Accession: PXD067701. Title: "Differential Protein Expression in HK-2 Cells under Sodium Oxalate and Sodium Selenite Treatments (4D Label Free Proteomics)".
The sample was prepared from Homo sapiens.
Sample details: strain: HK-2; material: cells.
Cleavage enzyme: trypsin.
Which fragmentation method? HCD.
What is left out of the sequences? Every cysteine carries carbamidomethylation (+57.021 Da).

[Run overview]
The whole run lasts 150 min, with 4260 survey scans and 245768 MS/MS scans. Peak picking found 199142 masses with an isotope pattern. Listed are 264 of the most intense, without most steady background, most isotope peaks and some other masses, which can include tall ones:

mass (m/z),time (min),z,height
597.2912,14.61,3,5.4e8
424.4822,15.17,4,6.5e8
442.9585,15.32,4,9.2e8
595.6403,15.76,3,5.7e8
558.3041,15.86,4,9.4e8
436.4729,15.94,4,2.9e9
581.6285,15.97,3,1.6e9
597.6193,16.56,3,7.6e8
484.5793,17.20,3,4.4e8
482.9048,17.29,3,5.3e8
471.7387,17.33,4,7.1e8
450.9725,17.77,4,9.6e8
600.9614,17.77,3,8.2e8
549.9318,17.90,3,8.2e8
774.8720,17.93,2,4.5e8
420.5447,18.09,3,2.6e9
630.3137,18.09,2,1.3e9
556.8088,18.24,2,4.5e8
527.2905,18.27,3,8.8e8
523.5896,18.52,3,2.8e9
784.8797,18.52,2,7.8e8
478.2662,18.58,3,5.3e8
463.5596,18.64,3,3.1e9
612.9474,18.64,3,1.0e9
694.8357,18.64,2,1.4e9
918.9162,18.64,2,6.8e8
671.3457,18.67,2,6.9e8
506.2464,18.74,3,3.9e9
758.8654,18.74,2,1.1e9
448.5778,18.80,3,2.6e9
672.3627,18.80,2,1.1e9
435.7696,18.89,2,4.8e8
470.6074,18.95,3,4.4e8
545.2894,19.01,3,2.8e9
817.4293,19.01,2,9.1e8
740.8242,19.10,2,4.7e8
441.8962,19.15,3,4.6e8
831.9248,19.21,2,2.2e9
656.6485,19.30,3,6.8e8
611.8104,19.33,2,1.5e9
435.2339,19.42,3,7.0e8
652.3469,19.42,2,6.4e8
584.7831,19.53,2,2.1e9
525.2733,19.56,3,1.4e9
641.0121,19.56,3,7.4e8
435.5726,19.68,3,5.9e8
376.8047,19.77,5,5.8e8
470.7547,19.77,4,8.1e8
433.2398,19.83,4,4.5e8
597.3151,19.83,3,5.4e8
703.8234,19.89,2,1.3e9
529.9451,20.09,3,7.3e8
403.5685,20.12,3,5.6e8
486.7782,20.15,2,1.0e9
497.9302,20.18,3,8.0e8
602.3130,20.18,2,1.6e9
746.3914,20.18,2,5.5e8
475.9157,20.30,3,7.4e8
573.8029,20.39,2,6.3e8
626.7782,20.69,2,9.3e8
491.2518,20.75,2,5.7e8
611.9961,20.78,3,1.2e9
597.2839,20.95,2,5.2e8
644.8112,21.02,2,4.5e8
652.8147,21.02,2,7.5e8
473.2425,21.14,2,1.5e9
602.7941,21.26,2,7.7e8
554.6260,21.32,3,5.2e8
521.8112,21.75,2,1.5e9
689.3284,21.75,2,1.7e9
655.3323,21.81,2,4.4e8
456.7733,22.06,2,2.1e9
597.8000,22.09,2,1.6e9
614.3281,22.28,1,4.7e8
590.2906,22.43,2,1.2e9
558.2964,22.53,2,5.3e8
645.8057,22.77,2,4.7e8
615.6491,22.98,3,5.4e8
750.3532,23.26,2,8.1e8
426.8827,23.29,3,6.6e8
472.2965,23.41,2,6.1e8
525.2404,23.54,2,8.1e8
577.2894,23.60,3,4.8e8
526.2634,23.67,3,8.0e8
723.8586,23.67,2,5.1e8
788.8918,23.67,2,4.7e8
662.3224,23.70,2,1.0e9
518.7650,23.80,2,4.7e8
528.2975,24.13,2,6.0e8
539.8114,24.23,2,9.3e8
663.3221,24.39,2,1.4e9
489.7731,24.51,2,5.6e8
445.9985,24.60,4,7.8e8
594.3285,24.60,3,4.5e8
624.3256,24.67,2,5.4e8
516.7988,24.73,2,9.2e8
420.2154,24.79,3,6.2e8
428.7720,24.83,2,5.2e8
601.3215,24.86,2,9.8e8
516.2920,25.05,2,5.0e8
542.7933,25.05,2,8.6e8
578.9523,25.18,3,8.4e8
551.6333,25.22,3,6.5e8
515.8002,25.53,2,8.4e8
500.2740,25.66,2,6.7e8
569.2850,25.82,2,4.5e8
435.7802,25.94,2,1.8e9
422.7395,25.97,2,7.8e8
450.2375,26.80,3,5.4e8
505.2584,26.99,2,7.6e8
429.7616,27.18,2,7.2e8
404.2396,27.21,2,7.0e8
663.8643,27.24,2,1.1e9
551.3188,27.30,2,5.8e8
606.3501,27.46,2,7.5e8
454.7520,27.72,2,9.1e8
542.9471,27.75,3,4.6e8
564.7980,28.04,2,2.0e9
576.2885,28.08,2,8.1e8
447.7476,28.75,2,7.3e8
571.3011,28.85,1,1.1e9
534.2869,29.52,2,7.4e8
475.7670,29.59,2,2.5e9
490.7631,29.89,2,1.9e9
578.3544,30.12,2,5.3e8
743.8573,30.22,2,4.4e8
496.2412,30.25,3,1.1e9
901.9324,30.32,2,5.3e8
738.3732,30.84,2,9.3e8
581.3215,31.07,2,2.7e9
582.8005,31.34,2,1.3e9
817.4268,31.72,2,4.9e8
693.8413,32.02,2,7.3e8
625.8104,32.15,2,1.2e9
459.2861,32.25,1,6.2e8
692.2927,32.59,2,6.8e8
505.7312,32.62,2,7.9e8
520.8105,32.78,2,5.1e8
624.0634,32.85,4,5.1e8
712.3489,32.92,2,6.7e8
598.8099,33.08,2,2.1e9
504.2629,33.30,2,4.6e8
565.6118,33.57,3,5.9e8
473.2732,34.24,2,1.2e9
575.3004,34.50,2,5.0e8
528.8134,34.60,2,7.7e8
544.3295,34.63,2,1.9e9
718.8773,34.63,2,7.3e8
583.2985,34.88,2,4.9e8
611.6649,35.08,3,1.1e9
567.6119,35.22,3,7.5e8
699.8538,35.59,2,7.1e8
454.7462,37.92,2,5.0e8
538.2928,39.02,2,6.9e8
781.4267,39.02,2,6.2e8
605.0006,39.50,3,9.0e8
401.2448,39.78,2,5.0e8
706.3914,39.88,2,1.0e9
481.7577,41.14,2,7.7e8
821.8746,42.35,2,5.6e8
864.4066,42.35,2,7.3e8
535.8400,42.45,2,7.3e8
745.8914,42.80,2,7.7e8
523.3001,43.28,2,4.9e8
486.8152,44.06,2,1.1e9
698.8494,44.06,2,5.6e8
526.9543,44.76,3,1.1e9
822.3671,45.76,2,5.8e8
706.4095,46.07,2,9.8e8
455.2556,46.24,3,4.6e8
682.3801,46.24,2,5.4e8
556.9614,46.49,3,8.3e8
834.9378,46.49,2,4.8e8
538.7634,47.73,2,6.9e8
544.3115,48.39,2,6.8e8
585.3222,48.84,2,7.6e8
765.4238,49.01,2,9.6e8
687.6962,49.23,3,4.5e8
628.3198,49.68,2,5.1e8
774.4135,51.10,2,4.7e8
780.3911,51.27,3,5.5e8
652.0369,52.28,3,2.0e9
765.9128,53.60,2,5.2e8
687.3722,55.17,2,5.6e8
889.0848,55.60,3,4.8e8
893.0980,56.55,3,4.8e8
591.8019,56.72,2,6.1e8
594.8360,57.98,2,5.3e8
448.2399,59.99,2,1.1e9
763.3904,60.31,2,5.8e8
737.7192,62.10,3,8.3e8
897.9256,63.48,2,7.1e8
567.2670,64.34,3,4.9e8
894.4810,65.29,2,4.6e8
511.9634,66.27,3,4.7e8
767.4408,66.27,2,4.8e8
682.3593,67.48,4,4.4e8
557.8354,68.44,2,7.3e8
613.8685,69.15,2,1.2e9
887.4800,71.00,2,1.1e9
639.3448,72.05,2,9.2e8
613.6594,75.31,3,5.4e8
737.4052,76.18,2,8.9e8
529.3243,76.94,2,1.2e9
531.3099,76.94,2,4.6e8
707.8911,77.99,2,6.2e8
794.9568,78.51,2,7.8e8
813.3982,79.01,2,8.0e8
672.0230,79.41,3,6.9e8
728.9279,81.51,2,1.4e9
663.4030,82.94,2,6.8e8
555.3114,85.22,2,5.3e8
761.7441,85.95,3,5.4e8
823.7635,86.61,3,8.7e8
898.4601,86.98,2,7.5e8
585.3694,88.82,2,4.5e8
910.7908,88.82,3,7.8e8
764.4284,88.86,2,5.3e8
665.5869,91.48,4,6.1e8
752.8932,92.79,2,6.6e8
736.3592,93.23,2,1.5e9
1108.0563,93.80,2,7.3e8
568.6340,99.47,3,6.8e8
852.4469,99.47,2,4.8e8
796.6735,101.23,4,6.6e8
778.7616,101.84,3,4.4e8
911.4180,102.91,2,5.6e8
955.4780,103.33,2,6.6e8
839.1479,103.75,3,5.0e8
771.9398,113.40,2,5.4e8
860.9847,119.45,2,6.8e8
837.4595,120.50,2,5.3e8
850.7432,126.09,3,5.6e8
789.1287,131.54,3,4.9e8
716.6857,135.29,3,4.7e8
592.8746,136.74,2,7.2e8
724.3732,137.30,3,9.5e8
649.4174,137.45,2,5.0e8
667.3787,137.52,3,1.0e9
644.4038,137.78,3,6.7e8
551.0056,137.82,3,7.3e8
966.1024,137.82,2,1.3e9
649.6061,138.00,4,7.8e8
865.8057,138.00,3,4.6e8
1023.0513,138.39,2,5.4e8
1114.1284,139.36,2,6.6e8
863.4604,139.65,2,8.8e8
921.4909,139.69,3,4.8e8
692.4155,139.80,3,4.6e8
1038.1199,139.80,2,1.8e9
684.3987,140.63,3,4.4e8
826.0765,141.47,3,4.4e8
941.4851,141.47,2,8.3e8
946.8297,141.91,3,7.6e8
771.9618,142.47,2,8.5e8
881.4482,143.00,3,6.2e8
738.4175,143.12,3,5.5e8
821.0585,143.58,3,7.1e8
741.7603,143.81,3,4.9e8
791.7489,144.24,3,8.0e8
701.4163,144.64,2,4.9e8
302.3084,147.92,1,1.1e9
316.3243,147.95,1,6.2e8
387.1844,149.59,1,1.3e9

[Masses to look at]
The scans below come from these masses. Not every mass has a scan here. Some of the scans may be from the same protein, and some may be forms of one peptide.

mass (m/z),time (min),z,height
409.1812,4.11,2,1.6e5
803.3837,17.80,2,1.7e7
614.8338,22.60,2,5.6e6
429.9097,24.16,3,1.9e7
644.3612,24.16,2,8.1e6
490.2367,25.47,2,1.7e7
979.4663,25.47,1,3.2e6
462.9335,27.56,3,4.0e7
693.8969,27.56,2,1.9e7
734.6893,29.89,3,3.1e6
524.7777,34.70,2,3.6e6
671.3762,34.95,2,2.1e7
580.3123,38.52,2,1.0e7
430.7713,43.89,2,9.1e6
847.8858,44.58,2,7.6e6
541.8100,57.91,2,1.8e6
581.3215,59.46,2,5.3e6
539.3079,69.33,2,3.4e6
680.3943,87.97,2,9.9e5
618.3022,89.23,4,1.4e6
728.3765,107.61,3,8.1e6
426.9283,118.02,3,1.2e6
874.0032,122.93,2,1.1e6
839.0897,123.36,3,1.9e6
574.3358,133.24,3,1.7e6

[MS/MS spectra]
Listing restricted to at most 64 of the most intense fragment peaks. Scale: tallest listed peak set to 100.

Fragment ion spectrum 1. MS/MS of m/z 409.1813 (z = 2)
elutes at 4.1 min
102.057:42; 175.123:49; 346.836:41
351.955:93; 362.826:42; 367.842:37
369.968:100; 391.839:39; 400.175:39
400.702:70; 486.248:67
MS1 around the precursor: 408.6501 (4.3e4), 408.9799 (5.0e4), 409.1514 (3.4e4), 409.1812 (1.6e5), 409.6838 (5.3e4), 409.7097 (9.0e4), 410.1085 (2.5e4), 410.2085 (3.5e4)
Best hit: DSESHSR
Conf.: possible
Other possibilities: none close
Source protein: Scaffold attachment factor B1 (SAFB, Q15424), if the peptide is right
What each peak is:
y4 486.248
precursor-H2O²⁺ 400.175

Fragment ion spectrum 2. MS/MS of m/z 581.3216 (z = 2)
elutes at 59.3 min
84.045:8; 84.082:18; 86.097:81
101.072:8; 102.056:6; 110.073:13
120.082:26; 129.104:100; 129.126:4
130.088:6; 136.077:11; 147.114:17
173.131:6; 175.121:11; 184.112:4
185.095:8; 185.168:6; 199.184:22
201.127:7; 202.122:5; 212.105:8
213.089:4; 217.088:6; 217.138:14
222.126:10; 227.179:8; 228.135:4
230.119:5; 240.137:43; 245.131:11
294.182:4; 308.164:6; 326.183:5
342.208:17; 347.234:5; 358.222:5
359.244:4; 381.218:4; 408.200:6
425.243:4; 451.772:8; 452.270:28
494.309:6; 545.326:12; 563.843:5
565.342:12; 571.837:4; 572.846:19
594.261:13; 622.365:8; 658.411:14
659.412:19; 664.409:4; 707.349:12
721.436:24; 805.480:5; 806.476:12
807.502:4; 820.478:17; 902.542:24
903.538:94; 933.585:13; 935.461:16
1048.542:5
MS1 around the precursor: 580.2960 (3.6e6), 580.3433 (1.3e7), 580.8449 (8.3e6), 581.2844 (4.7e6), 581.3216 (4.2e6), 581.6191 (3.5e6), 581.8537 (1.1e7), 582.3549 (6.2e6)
Best hit: ILDILGETCK
Conf.: confident
Other possibilities: none close
Source protein: Scaffold attachment factor B1 (SAFB, Q15424) (or a close relative)
What each peak is:
y1 147.114
y3 408.200
y5 594.261
y6 707.349
y8 935.461
y9 1048.542
b2 227.179
b3 342.208
y1-H2O 129.104
y1-NH3 130.088
a2 199.184
E-H2O immonium 84.045
K-NH3 immonium 84.082
L/I immonium 86.097
E immonium 102.056

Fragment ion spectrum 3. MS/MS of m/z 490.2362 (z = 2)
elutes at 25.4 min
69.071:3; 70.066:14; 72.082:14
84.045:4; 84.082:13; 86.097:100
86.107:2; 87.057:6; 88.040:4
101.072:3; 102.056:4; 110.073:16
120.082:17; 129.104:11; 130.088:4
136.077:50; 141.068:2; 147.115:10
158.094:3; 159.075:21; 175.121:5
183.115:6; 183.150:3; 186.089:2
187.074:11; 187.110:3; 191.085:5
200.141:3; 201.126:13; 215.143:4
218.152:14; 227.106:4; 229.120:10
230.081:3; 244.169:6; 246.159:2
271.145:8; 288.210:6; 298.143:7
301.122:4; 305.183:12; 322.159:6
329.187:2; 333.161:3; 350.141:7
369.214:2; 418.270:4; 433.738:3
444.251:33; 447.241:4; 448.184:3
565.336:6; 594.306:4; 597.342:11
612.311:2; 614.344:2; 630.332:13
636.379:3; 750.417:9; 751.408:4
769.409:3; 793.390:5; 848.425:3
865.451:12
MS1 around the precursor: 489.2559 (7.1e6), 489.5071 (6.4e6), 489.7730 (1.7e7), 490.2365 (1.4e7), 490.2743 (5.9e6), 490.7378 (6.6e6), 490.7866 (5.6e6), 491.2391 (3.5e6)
Best hit: DAYWPEAK
Conf.: confident
Other possibilities: none close
Source protein: Scaffold attachment factor B1 (SAFB, Q15424)
What each peak is:
y1 147.115
y2 218.152
y4 444.251
y5 630.332
y6 793.390
b2 187.074
b3 350.141
y1-H2O 129.104
y1-NH3 130.088
y2-H2O 200.141
y2-NH3 201.126
y3-H2O 329.187
a1 88.040
internal PEA 298.143
P immonium 70.066
E-H2O immonium 84.045
K-NH3 immonium 84.082
E immonium 102.056
Y immonium 136.077

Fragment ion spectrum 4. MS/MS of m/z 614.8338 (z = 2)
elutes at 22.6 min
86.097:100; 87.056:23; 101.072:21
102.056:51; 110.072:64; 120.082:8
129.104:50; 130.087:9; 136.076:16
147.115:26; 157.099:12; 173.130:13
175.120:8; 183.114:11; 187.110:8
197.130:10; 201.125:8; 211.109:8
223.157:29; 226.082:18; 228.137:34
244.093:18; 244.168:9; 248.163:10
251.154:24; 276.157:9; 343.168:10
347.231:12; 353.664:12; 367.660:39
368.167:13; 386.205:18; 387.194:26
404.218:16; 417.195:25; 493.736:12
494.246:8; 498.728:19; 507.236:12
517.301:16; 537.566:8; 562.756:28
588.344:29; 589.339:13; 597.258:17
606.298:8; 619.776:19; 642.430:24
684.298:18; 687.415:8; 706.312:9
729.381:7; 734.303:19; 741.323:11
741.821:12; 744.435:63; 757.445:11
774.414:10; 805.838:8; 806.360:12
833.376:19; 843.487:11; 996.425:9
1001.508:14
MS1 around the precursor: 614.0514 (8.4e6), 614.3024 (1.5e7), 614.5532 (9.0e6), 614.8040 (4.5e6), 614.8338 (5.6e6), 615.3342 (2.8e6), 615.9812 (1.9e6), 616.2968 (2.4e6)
Best hit: LNDEDPVVVTK
Conf.: confident
Other possibilities: none close
Source protein: Junction plakoglobin (JUP, P14923)
What each peak is:
y1 147.115
y2 248.163
y3 347.231
y6 642.430
y7 757.445
y9 1001.508
b2 228.137
b3 343.168
b6 684.298
y1-H2O 129.104
y1-NH3 130.087
b2-NH3 211.109
L/I immonium 86.097
N immonium 87.056
E immonium 102.056

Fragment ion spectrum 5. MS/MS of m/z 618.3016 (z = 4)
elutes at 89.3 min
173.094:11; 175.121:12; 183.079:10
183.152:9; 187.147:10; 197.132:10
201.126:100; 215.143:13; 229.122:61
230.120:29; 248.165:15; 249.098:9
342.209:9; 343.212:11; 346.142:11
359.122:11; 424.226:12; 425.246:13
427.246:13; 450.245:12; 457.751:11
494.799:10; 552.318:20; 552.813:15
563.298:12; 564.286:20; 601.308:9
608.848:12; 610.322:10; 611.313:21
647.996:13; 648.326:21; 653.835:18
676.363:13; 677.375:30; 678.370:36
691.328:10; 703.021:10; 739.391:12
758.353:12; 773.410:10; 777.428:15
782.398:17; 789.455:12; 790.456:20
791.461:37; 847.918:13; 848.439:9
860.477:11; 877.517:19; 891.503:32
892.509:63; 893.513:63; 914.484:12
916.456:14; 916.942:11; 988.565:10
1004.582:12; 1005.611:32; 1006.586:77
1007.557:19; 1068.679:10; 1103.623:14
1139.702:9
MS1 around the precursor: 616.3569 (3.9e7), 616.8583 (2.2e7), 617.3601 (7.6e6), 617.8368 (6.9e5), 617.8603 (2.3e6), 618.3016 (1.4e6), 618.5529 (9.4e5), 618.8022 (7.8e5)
Best hit: EAYFQHMSGLSTGFHDVLAMTK
Conf.: probable
Other possibilities: none close
Source protein: Proton-coupled zinc antiporter SLC30A5 (SLC30A5, Q8TAD4)
What each peak is:
y2 248.165
y4 450.245
y7 777.428
y8 914.484
y8²⁺ 457.751
y11²⁺ 610.322
y12²⁺ 653.835
y15²⁺ 782.398
y16²⁺ 847.918
y17²⁺ 916.456
y17³⁺ 611.313
y19³⁺ 703.021
y11-H2O²⁺ 601.308
y15-H2O²⁺ 773.410
b2-H2O 183.079
b3-H2O 346.142
a2 173.094

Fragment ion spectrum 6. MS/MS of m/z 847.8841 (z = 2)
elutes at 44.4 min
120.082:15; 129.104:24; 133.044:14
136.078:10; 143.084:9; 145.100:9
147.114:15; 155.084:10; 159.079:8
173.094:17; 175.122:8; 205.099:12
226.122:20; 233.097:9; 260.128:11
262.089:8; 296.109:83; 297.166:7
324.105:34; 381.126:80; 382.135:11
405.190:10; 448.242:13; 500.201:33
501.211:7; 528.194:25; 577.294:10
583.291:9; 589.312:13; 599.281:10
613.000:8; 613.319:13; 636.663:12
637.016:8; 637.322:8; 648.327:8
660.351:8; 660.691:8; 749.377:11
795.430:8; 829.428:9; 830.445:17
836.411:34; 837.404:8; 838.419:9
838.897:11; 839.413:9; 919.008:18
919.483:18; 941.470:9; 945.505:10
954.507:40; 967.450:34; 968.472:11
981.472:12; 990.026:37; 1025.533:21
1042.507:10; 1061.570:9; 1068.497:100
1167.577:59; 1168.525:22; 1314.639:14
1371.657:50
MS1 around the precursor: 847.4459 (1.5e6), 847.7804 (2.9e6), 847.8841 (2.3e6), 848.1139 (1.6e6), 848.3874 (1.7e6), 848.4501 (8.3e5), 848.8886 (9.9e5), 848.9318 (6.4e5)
Best hit: CYGFVTMSTAEEATK
Conf.: confident
Other possibilities: none close
Source protein: Scaffold attachment factor B1 (SAFB, Q15424)
What each peak is:
y1 147.114
y4 448.242
y5 577.294
y6 648.327
y7 749.377
y8 836.411
y9 967.450
y10 1068.497
y11 1167.577
y12 1314.639
y13 1371.657
b2 324.105
b3 381.126
b4 528.194
y1-H2O 129.104
a1 133.044
a2 296.109
a4 500.201
internal TA-CO 145.100
internal TA-H2O 155.084
internal TA 173.094
internal GF 205.099
internal TM 233.097
internal STA 260.128
F immonium 120.082
Y immonium 136.078

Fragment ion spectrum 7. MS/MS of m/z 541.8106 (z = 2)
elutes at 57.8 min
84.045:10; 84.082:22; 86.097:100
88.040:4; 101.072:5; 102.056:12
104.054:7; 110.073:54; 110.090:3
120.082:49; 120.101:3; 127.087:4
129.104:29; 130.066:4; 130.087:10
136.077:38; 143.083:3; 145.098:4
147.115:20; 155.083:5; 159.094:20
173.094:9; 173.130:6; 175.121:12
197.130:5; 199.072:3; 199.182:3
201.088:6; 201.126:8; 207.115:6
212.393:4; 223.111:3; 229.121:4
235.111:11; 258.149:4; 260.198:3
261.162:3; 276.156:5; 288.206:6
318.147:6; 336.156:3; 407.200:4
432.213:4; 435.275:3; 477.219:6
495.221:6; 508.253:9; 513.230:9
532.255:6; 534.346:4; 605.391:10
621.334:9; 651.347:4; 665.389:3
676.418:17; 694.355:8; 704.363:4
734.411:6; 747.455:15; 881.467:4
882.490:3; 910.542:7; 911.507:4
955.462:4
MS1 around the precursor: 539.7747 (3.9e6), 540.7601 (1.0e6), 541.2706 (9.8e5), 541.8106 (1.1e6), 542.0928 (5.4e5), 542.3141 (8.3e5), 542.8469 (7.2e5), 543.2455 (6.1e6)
Best hit: ATYAAAVLFR
Conf.: likely
Other possibilities: none close
Source protein: Junction plakoglobin (JUP, P14923) (or a close relative), if the peptide is right
What each peak is:
y1 175.121
y3 435.275
y4 534.346
y5 605.391
y6 676.418
y7 747.455
b2 173.094
b3 336.156
b4 407.200
b2-H2O 155.083
b3-H2O 318.147
a2 145.098
internal AA 143.083
internal YA-CO 207.115
internal YA 235.111
internal LF 261.162
L/I immonium 86.097
F immonium 120.082
Y immonium 136.077

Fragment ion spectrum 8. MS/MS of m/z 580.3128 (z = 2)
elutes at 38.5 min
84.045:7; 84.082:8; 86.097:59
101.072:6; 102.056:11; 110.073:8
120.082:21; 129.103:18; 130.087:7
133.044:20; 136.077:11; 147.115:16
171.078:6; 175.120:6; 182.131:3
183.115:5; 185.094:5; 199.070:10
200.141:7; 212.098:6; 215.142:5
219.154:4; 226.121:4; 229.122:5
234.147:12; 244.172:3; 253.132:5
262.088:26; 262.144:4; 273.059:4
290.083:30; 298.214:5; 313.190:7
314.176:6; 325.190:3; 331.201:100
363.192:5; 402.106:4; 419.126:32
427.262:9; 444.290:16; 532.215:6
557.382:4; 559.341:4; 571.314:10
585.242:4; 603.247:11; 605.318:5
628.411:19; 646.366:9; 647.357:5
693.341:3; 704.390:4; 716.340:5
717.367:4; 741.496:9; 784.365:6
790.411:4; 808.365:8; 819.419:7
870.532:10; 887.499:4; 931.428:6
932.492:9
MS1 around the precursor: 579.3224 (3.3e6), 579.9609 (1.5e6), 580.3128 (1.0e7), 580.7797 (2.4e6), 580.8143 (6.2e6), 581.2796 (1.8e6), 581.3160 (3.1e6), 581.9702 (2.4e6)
Best hit: CEEIAIIPSK
Conf.: confident
Other possibilities: none close
Source protein: Small ribosomal subunit protein eS17 (RPS17, P08708)
What each peak is:
y1 147.115
y2 234.147
y3 331.201
y4 444.290
y6 628.411
y7 741.496
y8 870.532
b2 290.083
b3 419.126
b4 532.215
b5 603.247
b6 716.340
y1-H2O 129.103
y1-NH3 130.087
y3-H2O 313.190
y3-NH3 314.176
y4-NH3 427.262
b5-H2O 585.242
a1 133.044
a2 262.088
precursor-H2O²⁺ 571.314
internal PS 185.094
internal IAI 298.214
E-H2O immonium 84.045
K-NH3 immonium 84.082
L/I immonium 86.097
E immonium 102.056

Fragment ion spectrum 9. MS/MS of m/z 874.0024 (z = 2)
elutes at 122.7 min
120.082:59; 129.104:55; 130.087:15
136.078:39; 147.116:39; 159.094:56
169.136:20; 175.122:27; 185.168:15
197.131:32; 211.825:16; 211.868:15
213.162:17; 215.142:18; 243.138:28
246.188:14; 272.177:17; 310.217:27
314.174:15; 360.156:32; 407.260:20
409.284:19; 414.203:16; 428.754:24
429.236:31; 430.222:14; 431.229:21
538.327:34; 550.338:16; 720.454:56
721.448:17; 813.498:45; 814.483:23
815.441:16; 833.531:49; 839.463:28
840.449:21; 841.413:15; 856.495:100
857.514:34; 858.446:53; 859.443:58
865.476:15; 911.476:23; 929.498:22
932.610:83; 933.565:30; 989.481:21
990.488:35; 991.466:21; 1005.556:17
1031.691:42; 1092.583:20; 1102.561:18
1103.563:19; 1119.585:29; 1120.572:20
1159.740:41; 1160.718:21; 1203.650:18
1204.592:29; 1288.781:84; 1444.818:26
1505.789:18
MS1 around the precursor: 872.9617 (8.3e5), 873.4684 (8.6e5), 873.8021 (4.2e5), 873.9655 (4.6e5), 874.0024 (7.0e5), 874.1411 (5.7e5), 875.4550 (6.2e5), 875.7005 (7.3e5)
Best hit: SSQGVEQVVLGLYIVR
Conf.: confident
Other possibilities: none close
Source protein: U6 snRNA-associated Sm-like protein LSm8 (LSM8, O95777)
What each peak is:
y1 175.122
y4 550.338
y6 720.454
y7 833.531
y8 932.610
y9 1031.691
y10 1159.740
y11 1288.781
b4 360.156
precursor-NH3²⁺ 865.476
internal QGVE 414.203
Y immonium 136.078

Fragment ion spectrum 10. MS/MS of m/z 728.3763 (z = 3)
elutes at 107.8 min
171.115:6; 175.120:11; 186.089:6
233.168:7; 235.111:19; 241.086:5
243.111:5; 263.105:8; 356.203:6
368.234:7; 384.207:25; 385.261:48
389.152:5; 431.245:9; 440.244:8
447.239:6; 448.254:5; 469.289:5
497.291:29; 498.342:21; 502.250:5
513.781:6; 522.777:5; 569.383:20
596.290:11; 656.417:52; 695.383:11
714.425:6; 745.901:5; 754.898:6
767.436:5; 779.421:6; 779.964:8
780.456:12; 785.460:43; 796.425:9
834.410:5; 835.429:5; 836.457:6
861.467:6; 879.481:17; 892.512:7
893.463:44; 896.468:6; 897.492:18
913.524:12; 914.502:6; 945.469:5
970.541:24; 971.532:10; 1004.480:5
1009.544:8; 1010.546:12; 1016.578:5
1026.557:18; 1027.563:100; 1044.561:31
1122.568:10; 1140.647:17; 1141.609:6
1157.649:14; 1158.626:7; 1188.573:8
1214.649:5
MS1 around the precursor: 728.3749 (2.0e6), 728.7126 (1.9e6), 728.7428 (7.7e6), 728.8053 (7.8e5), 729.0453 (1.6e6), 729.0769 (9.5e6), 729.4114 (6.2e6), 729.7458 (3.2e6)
Best hit: DFGSLSNLQVTQPTVGMNFK
Conf.: likely
Other possibilities: none close
Source protein: Small ribosomal subunit protein eS17 (RPS17, P08708), if the peptide is right
What each peak is:
y5 596.290
y8 893.463
y8²⁺ 447.239
y10 1122.568
b2 263.105
b8 834.410
y9-NH3 1004.480
b4-H2O 389.152
a2 235.111

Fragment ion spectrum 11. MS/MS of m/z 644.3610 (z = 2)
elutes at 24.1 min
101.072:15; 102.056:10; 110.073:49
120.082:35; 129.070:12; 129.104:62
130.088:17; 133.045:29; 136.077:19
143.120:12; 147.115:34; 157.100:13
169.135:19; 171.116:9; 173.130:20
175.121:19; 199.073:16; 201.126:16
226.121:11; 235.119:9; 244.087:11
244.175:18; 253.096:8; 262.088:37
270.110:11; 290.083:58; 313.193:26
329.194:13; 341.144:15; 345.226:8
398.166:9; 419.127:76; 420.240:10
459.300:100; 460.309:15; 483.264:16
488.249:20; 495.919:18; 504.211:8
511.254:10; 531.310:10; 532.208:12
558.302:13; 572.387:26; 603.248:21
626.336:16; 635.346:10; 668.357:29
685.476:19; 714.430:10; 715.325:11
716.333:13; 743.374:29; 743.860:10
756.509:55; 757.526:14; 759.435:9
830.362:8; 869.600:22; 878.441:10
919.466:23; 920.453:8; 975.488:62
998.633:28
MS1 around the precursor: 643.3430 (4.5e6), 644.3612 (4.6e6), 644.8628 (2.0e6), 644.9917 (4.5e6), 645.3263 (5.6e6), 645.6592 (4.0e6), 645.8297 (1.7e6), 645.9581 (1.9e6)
Against scan 8, this peptide measures about 128.10 Da heavier. Recurring here: scan 8's b2, b3, b4, b5, b6 and y1. Shifted by that mass: that scan's y3 to 459.300 (y4 here), y4 to 572.387 (y5 here), y6 to 756.509 (y7 here), y7 to 869.600 (y8 here), y8 to 998.633 (y9 here).
Best hit: CEEIAIIPSKK
Conf.: confident
Other possibilities: none close
Source protein: Small ribosomal subunit protein eS17 (RPS17, P08708)
What each peak is:
y1 147.115
y4 459.300
y5 572.387
y6 685.476
y7 756.509
y8 869.600
y9 998.633
b2 290.083
b3 419.127
b4 532.208
b5 603.248
b6 716.333
y1-H2O 129.104
y1-NH3 130.088
a1 133.045
a2 262.088
precursor-H2O²⁺ 635.346
E immonium 102.056

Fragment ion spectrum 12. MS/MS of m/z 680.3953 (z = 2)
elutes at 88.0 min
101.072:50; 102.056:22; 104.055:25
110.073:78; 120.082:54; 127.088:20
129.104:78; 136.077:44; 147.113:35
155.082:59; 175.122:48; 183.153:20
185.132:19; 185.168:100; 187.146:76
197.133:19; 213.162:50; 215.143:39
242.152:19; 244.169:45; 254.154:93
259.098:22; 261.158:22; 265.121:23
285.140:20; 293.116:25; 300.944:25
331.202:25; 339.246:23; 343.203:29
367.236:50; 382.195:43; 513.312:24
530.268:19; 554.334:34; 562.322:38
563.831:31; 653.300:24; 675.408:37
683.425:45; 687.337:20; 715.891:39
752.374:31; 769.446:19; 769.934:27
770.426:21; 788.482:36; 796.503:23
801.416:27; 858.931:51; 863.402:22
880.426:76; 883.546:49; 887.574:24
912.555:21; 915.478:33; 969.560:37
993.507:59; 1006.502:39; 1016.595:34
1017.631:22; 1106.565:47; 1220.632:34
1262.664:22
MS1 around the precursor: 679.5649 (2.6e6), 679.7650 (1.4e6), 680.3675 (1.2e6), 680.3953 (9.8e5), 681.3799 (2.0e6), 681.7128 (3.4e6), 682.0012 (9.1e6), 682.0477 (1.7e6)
Best hit: EYALSLGLAVAPR
Conf.: likely
Other possibilities: none close
Source protein: Probable ATP-dependent RNA helicase DDX10 (DDX10, Q13206), if the peptide is right
What each peak is:
y1 175.122
y3 343.203
y5 513.312
y7 683.425
y8 796.503
y9 883.546
b2 293.116
a1 102.056
a2 265.121
Y immonium 136.077

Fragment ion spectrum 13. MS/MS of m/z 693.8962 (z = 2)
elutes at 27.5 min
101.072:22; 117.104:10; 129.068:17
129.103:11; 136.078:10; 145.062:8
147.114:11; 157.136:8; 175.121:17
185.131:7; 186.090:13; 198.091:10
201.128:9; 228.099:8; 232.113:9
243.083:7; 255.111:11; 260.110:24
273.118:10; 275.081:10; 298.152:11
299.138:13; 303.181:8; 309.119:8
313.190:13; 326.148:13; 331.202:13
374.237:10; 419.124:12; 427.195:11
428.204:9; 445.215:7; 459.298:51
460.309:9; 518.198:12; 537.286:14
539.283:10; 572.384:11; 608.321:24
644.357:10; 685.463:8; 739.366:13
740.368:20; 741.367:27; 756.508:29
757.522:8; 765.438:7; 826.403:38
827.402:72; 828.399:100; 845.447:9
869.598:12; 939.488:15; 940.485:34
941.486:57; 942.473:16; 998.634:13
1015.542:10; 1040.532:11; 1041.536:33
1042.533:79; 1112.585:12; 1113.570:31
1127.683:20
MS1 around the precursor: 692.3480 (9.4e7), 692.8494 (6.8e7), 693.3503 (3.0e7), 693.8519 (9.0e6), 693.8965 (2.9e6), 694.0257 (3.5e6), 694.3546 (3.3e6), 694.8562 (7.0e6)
Compared with scan 11, this peptide measures about 99.07 Da heavier. The peaks in common include scan 11's y1, y4, y5, y6, y7, y8 and y9. Shifted by that mass: that scan's b3 to 518.198 (b4 here).
Best hit: VCEEIAIIPSKK
Conf.: confident
Other possibilities: none close
Source protein: Small ribosomal subunit protein eS17 (RPS17, P08708)
What each peak is:
y1 147.114
y4 459.298
y5 572.384
y6 685.463
y7 756.508
y8 869.598
y9 998.634
y10 1127.683
y11²⁺ 644.357
b2 260.110
b4 518.198
b10 1112.585
y1-H2O 129.103
a2 232.113

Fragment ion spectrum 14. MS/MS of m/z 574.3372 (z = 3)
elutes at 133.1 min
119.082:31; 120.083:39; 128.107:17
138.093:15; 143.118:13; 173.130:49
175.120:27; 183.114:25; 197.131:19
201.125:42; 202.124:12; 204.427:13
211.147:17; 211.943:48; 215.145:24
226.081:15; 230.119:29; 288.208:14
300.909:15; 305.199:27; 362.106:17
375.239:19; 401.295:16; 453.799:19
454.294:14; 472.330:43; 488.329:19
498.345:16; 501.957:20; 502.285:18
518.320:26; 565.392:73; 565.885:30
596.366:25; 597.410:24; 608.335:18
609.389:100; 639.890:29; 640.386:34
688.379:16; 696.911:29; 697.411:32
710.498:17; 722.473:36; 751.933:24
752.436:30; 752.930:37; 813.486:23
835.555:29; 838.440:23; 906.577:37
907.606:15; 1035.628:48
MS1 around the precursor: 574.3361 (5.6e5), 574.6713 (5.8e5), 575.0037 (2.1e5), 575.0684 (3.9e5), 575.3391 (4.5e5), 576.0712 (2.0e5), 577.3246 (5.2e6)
Best hit: VTQNSGVEALIHAILR
Conf.: confident
Other possibilities: none close
Source protein: Junction plakoglobin (JUP, P14923)
What each peak is:
y1 175.120
y2 288.208
y3 401.295
y4 472.330
y5 609.389
y5²⁺ 305.199
y6 722.473
y7 835.555
y8 906.577
y8²⁺ 453.799
y9 1035.628
y9²⁺ 518.320
y11²⁺ 596.366
y12²⁺ 639.890
y13²⁺ 696.911
b2 201.125
y13-NH3²⁺ 688.379
y14-H2O²⁺ 751.933
y14-NH3²⁺ 752.436
b2-H2O 183.114
a2 173.130
y12²⁺ isotope 640.386
y13²⁺ isotope 697.411

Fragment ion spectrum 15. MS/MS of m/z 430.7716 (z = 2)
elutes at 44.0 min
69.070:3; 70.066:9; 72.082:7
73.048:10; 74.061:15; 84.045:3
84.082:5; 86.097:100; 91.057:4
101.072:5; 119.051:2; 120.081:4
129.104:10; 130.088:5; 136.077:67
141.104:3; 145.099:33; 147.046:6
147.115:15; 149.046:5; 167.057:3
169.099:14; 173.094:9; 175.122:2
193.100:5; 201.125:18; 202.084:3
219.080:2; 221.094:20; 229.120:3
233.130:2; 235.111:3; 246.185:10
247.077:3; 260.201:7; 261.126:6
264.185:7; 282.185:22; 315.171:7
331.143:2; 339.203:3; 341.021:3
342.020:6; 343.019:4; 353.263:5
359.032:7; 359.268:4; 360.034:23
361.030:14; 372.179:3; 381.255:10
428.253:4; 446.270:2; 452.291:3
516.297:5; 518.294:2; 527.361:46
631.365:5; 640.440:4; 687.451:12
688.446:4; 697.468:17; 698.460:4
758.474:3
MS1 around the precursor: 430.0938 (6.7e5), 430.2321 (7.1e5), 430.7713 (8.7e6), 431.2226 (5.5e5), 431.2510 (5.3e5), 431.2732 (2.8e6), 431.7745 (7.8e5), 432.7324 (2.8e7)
Best hit: YGIPAIVK
Conf.: confident
Other possibilities: none close
Source protein: Junction plakoglobin (JUP, P14923)
What each peak is:
y1 147.115
y2 246.185
y3 359.268
y5 527.361
y5²⁺ 264.185
y6 640.440
y7 697.468
b2 221.094
y1-H2O 129.104
y1-NH3 130.088
a2 193.100
internal PA-CO 141.104
internal PA 169.099
internal IPA 282.185
internal PAIV 381.255
P immonium 70.066
V immonium 72.082
K-NH3 immonium 84.082
L/I immonium 86.097
Y immonium 136.077

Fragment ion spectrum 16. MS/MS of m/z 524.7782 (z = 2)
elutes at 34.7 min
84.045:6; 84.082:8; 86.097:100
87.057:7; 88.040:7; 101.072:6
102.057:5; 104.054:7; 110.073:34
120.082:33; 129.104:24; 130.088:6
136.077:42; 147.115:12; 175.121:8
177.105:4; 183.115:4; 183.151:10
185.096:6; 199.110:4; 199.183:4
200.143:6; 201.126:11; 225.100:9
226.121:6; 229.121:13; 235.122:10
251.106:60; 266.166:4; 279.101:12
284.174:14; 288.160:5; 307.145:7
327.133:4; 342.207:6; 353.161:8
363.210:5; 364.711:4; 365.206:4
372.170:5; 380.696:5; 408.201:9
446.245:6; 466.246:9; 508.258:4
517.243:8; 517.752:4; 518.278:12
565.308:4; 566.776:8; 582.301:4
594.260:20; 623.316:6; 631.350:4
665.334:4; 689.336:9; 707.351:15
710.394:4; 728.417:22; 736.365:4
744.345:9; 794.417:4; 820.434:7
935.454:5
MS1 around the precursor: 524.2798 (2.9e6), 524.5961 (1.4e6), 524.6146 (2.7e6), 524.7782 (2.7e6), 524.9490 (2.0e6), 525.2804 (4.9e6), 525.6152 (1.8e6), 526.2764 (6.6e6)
Relative to scan 2, this peptide measures about 113.09 Da lighter. The peaks in common include scan 2's y1, y3, y5, y6 and y8. Moved by the same mass: that scan's b3 to 229.121 (b2 here).
Best hit: LDILGETCK
Conf.: confident
Other possibilities: none close
Source protein: Scaffold attachment factor B1 (SAFB, Q15424) (or a close relative)
What each peak is:
y1 147.115
y2 307.145
y3 408.201
y5 594.260
y6 707.351
y7 820.434
y8 935.454
b2 229.121
b3 342.207
y1-H2O 129.104
y1-NH3 130.088
y6-H2O 689.336
a2 201.126
E-H2O immonium 84.045
K-NH3 immonium 84.082
L/I immonium 86.097
D immonium 88.040
E immonium 102.057

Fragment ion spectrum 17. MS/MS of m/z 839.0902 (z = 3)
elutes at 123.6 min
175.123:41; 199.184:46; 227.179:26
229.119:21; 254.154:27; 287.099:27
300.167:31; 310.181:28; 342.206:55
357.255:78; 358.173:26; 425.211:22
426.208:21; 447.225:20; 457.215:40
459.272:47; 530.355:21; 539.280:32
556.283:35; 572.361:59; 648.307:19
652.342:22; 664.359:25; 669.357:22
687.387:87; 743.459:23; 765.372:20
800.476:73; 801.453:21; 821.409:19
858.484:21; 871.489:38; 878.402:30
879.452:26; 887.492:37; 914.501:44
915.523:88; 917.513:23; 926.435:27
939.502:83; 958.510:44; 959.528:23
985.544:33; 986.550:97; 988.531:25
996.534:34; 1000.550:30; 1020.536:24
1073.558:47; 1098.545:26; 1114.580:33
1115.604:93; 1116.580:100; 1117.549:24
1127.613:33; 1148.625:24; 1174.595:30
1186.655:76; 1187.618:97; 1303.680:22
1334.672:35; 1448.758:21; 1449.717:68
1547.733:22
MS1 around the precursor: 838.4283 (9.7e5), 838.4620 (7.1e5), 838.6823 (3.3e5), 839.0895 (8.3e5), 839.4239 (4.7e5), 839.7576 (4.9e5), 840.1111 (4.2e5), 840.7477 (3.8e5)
Best hit: GDNVAVIGEIDEETDSALDLGNIR
Conf.: probable
Other possibilities: none close
Source protein: U6 snRNA-associated Sm-like protein LSm8 (LSM8, O95777)
What each peak is:
y1 175.123
y4 459.272
y5 572.361
y6 687.387
y7 800.476
y8 871.489
y10 1073.558
y11 1174.595
y12 1303.680
y14 1547.733
b3 287.099
b5 457.215
b6 556.283
b7 669.357
y14-H2O²⁺ 765.372
b7-NH3 652.342
internal LDL 342.206

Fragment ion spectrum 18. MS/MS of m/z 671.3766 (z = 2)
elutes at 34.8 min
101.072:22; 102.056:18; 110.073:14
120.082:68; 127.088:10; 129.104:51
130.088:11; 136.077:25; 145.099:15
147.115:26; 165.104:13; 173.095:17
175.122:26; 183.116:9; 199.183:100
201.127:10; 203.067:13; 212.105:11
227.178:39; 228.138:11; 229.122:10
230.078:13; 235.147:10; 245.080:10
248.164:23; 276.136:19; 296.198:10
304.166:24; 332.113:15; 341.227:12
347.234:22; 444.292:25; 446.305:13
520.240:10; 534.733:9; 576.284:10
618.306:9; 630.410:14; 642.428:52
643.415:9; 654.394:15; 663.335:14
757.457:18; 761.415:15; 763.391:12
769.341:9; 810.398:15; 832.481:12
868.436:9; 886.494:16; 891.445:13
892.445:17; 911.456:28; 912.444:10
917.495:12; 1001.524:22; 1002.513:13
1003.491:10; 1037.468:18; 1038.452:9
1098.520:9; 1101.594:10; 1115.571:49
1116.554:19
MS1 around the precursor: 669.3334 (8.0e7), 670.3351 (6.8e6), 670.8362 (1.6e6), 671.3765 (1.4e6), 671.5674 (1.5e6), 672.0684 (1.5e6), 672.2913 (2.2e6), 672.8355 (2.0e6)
Compared with scan 4, this peptide measures about 113.09 Da heavier. Recurring here: that scan's y1, y2, y3, y6, y7 and y9. Shifted by that mass: scan 4's b2 to 341.227 (b3 here).
Best hit: LLNDEDPVVVTK
Conf.: confident
Other possibilities: none close
Source protein: Junction plakoglobin (JUP, P14923)
What each peak is:
y1 147.115
y2 248.164
y3 347.234
y4 446.305
y6 642.428
y7 757.457
y8 886.494
y9 1001.524
y10 1115.571
b2 227.178
b3 341.227
y1-H2O 129.104
y1-NH3 130.088
a2 199.183
E immonium 102.056

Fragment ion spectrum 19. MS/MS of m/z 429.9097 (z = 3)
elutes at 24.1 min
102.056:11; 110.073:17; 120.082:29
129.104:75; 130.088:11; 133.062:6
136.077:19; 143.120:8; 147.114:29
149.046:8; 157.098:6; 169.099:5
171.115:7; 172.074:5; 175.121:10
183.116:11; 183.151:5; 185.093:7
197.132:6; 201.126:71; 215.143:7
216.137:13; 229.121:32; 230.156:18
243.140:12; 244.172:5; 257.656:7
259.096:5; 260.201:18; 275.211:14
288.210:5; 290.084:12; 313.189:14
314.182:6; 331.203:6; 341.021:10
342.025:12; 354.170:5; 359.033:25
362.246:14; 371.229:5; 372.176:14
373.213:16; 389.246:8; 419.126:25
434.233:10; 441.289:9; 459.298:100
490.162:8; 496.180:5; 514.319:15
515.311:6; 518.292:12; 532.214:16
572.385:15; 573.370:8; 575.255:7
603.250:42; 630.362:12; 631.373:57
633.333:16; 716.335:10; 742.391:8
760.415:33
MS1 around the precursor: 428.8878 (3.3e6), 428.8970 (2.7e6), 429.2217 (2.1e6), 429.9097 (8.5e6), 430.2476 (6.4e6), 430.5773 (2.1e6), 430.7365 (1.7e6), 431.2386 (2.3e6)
Same neutral mass as scan 11, at another charge and at about the same time. Recurring here: that scan's b2, b3, b4, b5, b6, y1, y4 and y5.
Best hit: CEEIAIIPSKK
Conf.: confident
Other possibilities: none close
Source protein: Small ribosomal subunit protein eS17 (RPS17, P08708)
What each peak is:
y1 147.114
y2 275.211
y3 362.246
y4 459.298
y4²⁺ 230.156
y5 572.385
b2 290.084
b3 419.126
b4 532.214
b5 603.250
b6 716.335
y1-H2O 129.104
y1-NH3 130.088
y4-H2O 441.289
a5 575.255
internal PSK 313.189
E immonium 102.056

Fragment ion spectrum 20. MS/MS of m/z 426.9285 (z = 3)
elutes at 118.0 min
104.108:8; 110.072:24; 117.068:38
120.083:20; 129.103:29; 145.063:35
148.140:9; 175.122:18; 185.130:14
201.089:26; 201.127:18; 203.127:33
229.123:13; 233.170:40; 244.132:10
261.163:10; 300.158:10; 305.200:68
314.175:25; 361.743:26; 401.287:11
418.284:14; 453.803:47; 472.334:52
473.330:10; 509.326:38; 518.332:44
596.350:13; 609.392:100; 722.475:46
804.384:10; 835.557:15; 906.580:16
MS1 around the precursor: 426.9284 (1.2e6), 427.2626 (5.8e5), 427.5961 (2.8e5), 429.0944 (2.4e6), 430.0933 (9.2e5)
Against scan 14, the neutral mass is about 442.23 Da lighter. Recurring here: that scan's y4, y5, y5²⁺, y6, y7, y8, y8²⁺ and y9²⁺.
Best hit: SGVEALIHAILR
Conf.: confident
Other possibilities: none close
Source protein: Junction plakoglobin (JUP, P14923)
What each peak is:
y1 175.122
y3 401.287
y4 472.334
y5 609.392
y5²⁺ 305.200
y6 722.475
y6²⁺ 361.743
y7 835.557
y7²⁺ 418.284
y8 906.580
y8²⁺ 453.803
y9²⁺ 518.332
b2 145.063
b3 244.132
y9-H2O²⁺ 509.326
a2 117.068
internal AL 185.130
internal EA 201.089
internal VE-CO 201.127
internal VE 229.123
internal VEA 300.158
internal EAL 314.175
H immonium 110.072

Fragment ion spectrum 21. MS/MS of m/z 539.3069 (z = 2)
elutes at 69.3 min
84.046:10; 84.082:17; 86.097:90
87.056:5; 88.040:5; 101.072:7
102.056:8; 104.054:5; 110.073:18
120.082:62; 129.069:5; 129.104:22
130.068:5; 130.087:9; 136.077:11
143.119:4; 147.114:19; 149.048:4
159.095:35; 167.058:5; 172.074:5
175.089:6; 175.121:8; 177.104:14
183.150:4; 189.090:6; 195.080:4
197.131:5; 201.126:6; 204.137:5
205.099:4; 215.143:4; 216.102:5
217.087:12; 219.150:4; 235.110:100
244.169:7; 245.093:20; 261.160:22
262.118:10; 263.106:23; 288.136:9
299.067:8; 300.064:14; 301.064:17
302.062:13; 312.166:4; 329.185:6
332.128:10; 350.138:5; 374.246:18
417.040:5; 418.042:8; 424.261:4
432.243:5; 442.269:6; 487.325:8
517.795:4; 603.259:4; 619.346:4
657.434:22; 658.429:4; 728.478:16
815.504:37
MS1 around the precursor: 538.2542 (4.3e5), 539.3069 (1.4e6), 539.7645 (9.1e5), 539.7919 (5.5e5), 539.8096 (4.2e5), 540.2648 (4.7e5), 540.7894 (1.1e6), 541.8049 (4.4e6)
Best hit: DFSAGLIIGGK
Conf.: confident
Other possibilities: none close
Source protein: Probable ATP-dependent RNA helicase DDX10 (DDX10, Q13206)
What each peak is:
y1 147.114
y2 204.137
y3 261.160
y4 374.246
y5 487.325
y5²⁺ 244.169
y7 657.434
y8 728.478
y9 815.504
b2 263.106
b3 350.138
y1-H2O 129.104
y1-NH3 130.087
b2-H2O 245.093
b3-H2O 332.128
a1 88.040
a2 235.110
internal AG-CO 101.072
internal AG 129.069
internal SAG 216.102
internal SAGL 329.185
K-NH3 immonium 84.082
L/I immonium 86.097
F immonium 120.082

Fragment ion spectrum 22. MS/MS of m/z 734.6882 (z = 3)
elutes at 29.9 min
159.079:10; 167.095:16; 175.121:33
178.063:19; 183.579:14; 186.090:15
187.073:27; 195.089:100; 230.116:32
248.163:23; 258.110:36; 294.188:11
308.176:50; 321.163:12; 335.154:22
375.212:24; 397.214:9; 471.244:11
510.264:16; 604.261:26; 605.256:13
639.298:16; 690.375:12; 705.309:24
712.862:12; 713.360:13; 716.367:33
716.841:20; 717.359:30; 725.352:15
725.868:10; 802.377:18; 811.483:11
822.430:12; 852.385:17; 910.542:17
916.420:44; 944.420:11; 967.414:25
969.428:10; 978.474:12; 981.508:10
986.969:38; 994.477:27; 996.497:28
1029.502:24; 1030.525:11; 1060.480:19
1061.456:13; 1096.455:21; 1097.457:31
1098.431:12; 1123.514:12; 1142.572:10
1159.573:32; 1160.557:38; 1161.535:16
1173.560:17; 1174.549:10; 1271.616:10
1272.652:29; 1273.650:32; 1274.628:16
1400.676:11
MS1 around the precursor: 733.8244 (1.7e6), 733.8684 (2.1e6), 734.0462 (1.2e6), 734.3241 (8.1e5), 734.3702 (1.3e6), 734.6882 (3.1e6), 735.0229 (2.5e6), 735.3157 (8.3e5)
Best hit: TQGSGENKEEIINYEFDTK
Conf.: confident
Other possibilities: none close
Source protein: Signal peptide peptidase (HM13, Q8TCT9)
What each peak is:
y2 248.163
y4 510.264
y5 639.298
y7 916.420
y8 1029.502
y9 1142.572
y10 1271.616
y17²⁺ 986.969
b2 230.116
b8 802.377
b10 1060.480
b11 1173.560
b13 1400.676
y17-NH3²⁺ 978.474
b17-NH3²⁺ 969.428

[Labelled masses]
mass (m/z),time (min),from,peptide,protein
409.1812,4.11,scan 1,DSESHSR (uncertain),"SAFB, if the peptide is right"
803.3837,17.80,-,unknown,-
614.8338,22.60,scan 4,LNDEDPVVVTK,JUP
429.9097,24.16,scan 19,CEEIAIIPSKK,RPS17
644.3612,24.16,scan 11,CEEIAIIPSKK,RPS17
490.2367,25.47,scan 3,DAYWPEAK,SAFB
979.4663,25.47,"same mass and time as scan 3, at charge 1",DAYWPEAK,SAFB
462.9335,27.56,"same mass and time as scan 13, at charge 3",VCEEIAIIPSKK,RPS17
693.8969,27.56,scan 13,VCEEIAIIPSKK,RPS17
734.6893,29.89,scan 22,TQGSGENKEEIINYEFDTK,HM13
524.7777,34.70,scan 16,LDILGETCK,SAFB (or a close relative)
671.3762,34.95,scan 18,LLNDEDPVVVTK,JUP
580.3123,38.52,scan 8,CEEIAIIPSK,RPS17
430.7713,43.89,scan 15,YGIPAIVK,JUP
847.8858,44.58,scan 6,CYGFVTMSTAEEATK,SAFB
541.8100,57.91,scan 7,ATYAAAVLFR (uncertain),"JUP (or a close relative), if the peptide is right"
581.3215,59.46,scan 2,ILDILGETCK,SAFB (or a close relative)
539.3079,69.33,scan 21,DFSAGLIIGGK,DDX10
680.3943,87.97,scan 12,EYALSLGLAVAPR (uncertain),"DDX10, if the peptide is right"
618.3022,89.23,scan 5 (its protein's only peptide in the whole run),EAYFQHMSGLSTGFHDVLAMTK,SLC30A5 (rests on one peptide)
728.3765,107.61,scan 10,DFGSLSNLQVTQPTVGMNFK (uncertain),"RPS17, if the peptide is right"
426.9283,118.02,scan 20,SGVEALIHAILR,JUP
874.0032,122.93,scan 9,SSQGVEQVVLGLYIVR,LSM8
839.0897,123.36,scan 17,GDNVAVIGEIDEETDSALDLGNIR,LSM8
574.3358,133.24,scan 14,VTQNSGVEALIHAILR,JUP

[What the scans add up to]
- Scans 2, 3, 6 and 16: 4 peptides of Scaffold attachment factor B1 (SAFB, Q15424). These scans cover residues 217-226, 448-462 and 721-728 of its 915 residues. 2 of the peptides could also come from a close relative. Scan 1 may belong here too.
- Scans 4, 14, 15, 18 and 20: 5 peptides of Junction plakoglobin (JUP, P14923). These scans cover residues 150-161, 429-444 and 480-487 of its 745 residues. Scan 7 may belong here too.
- Scans 8, 11, 13 and 19: 3 peptides of Small ribosomal subunit protein eS17 (RPS17, P08708). These scans cover residues 34-45 of its 135 residues. Scan 10 may belong here too.
- Scans 9 and 17: 2 peptides of U6 snRNA-associated Sm-like protein LSm8 (LSM8, O95777). These scans cover residues 48-87 of its 96 residues.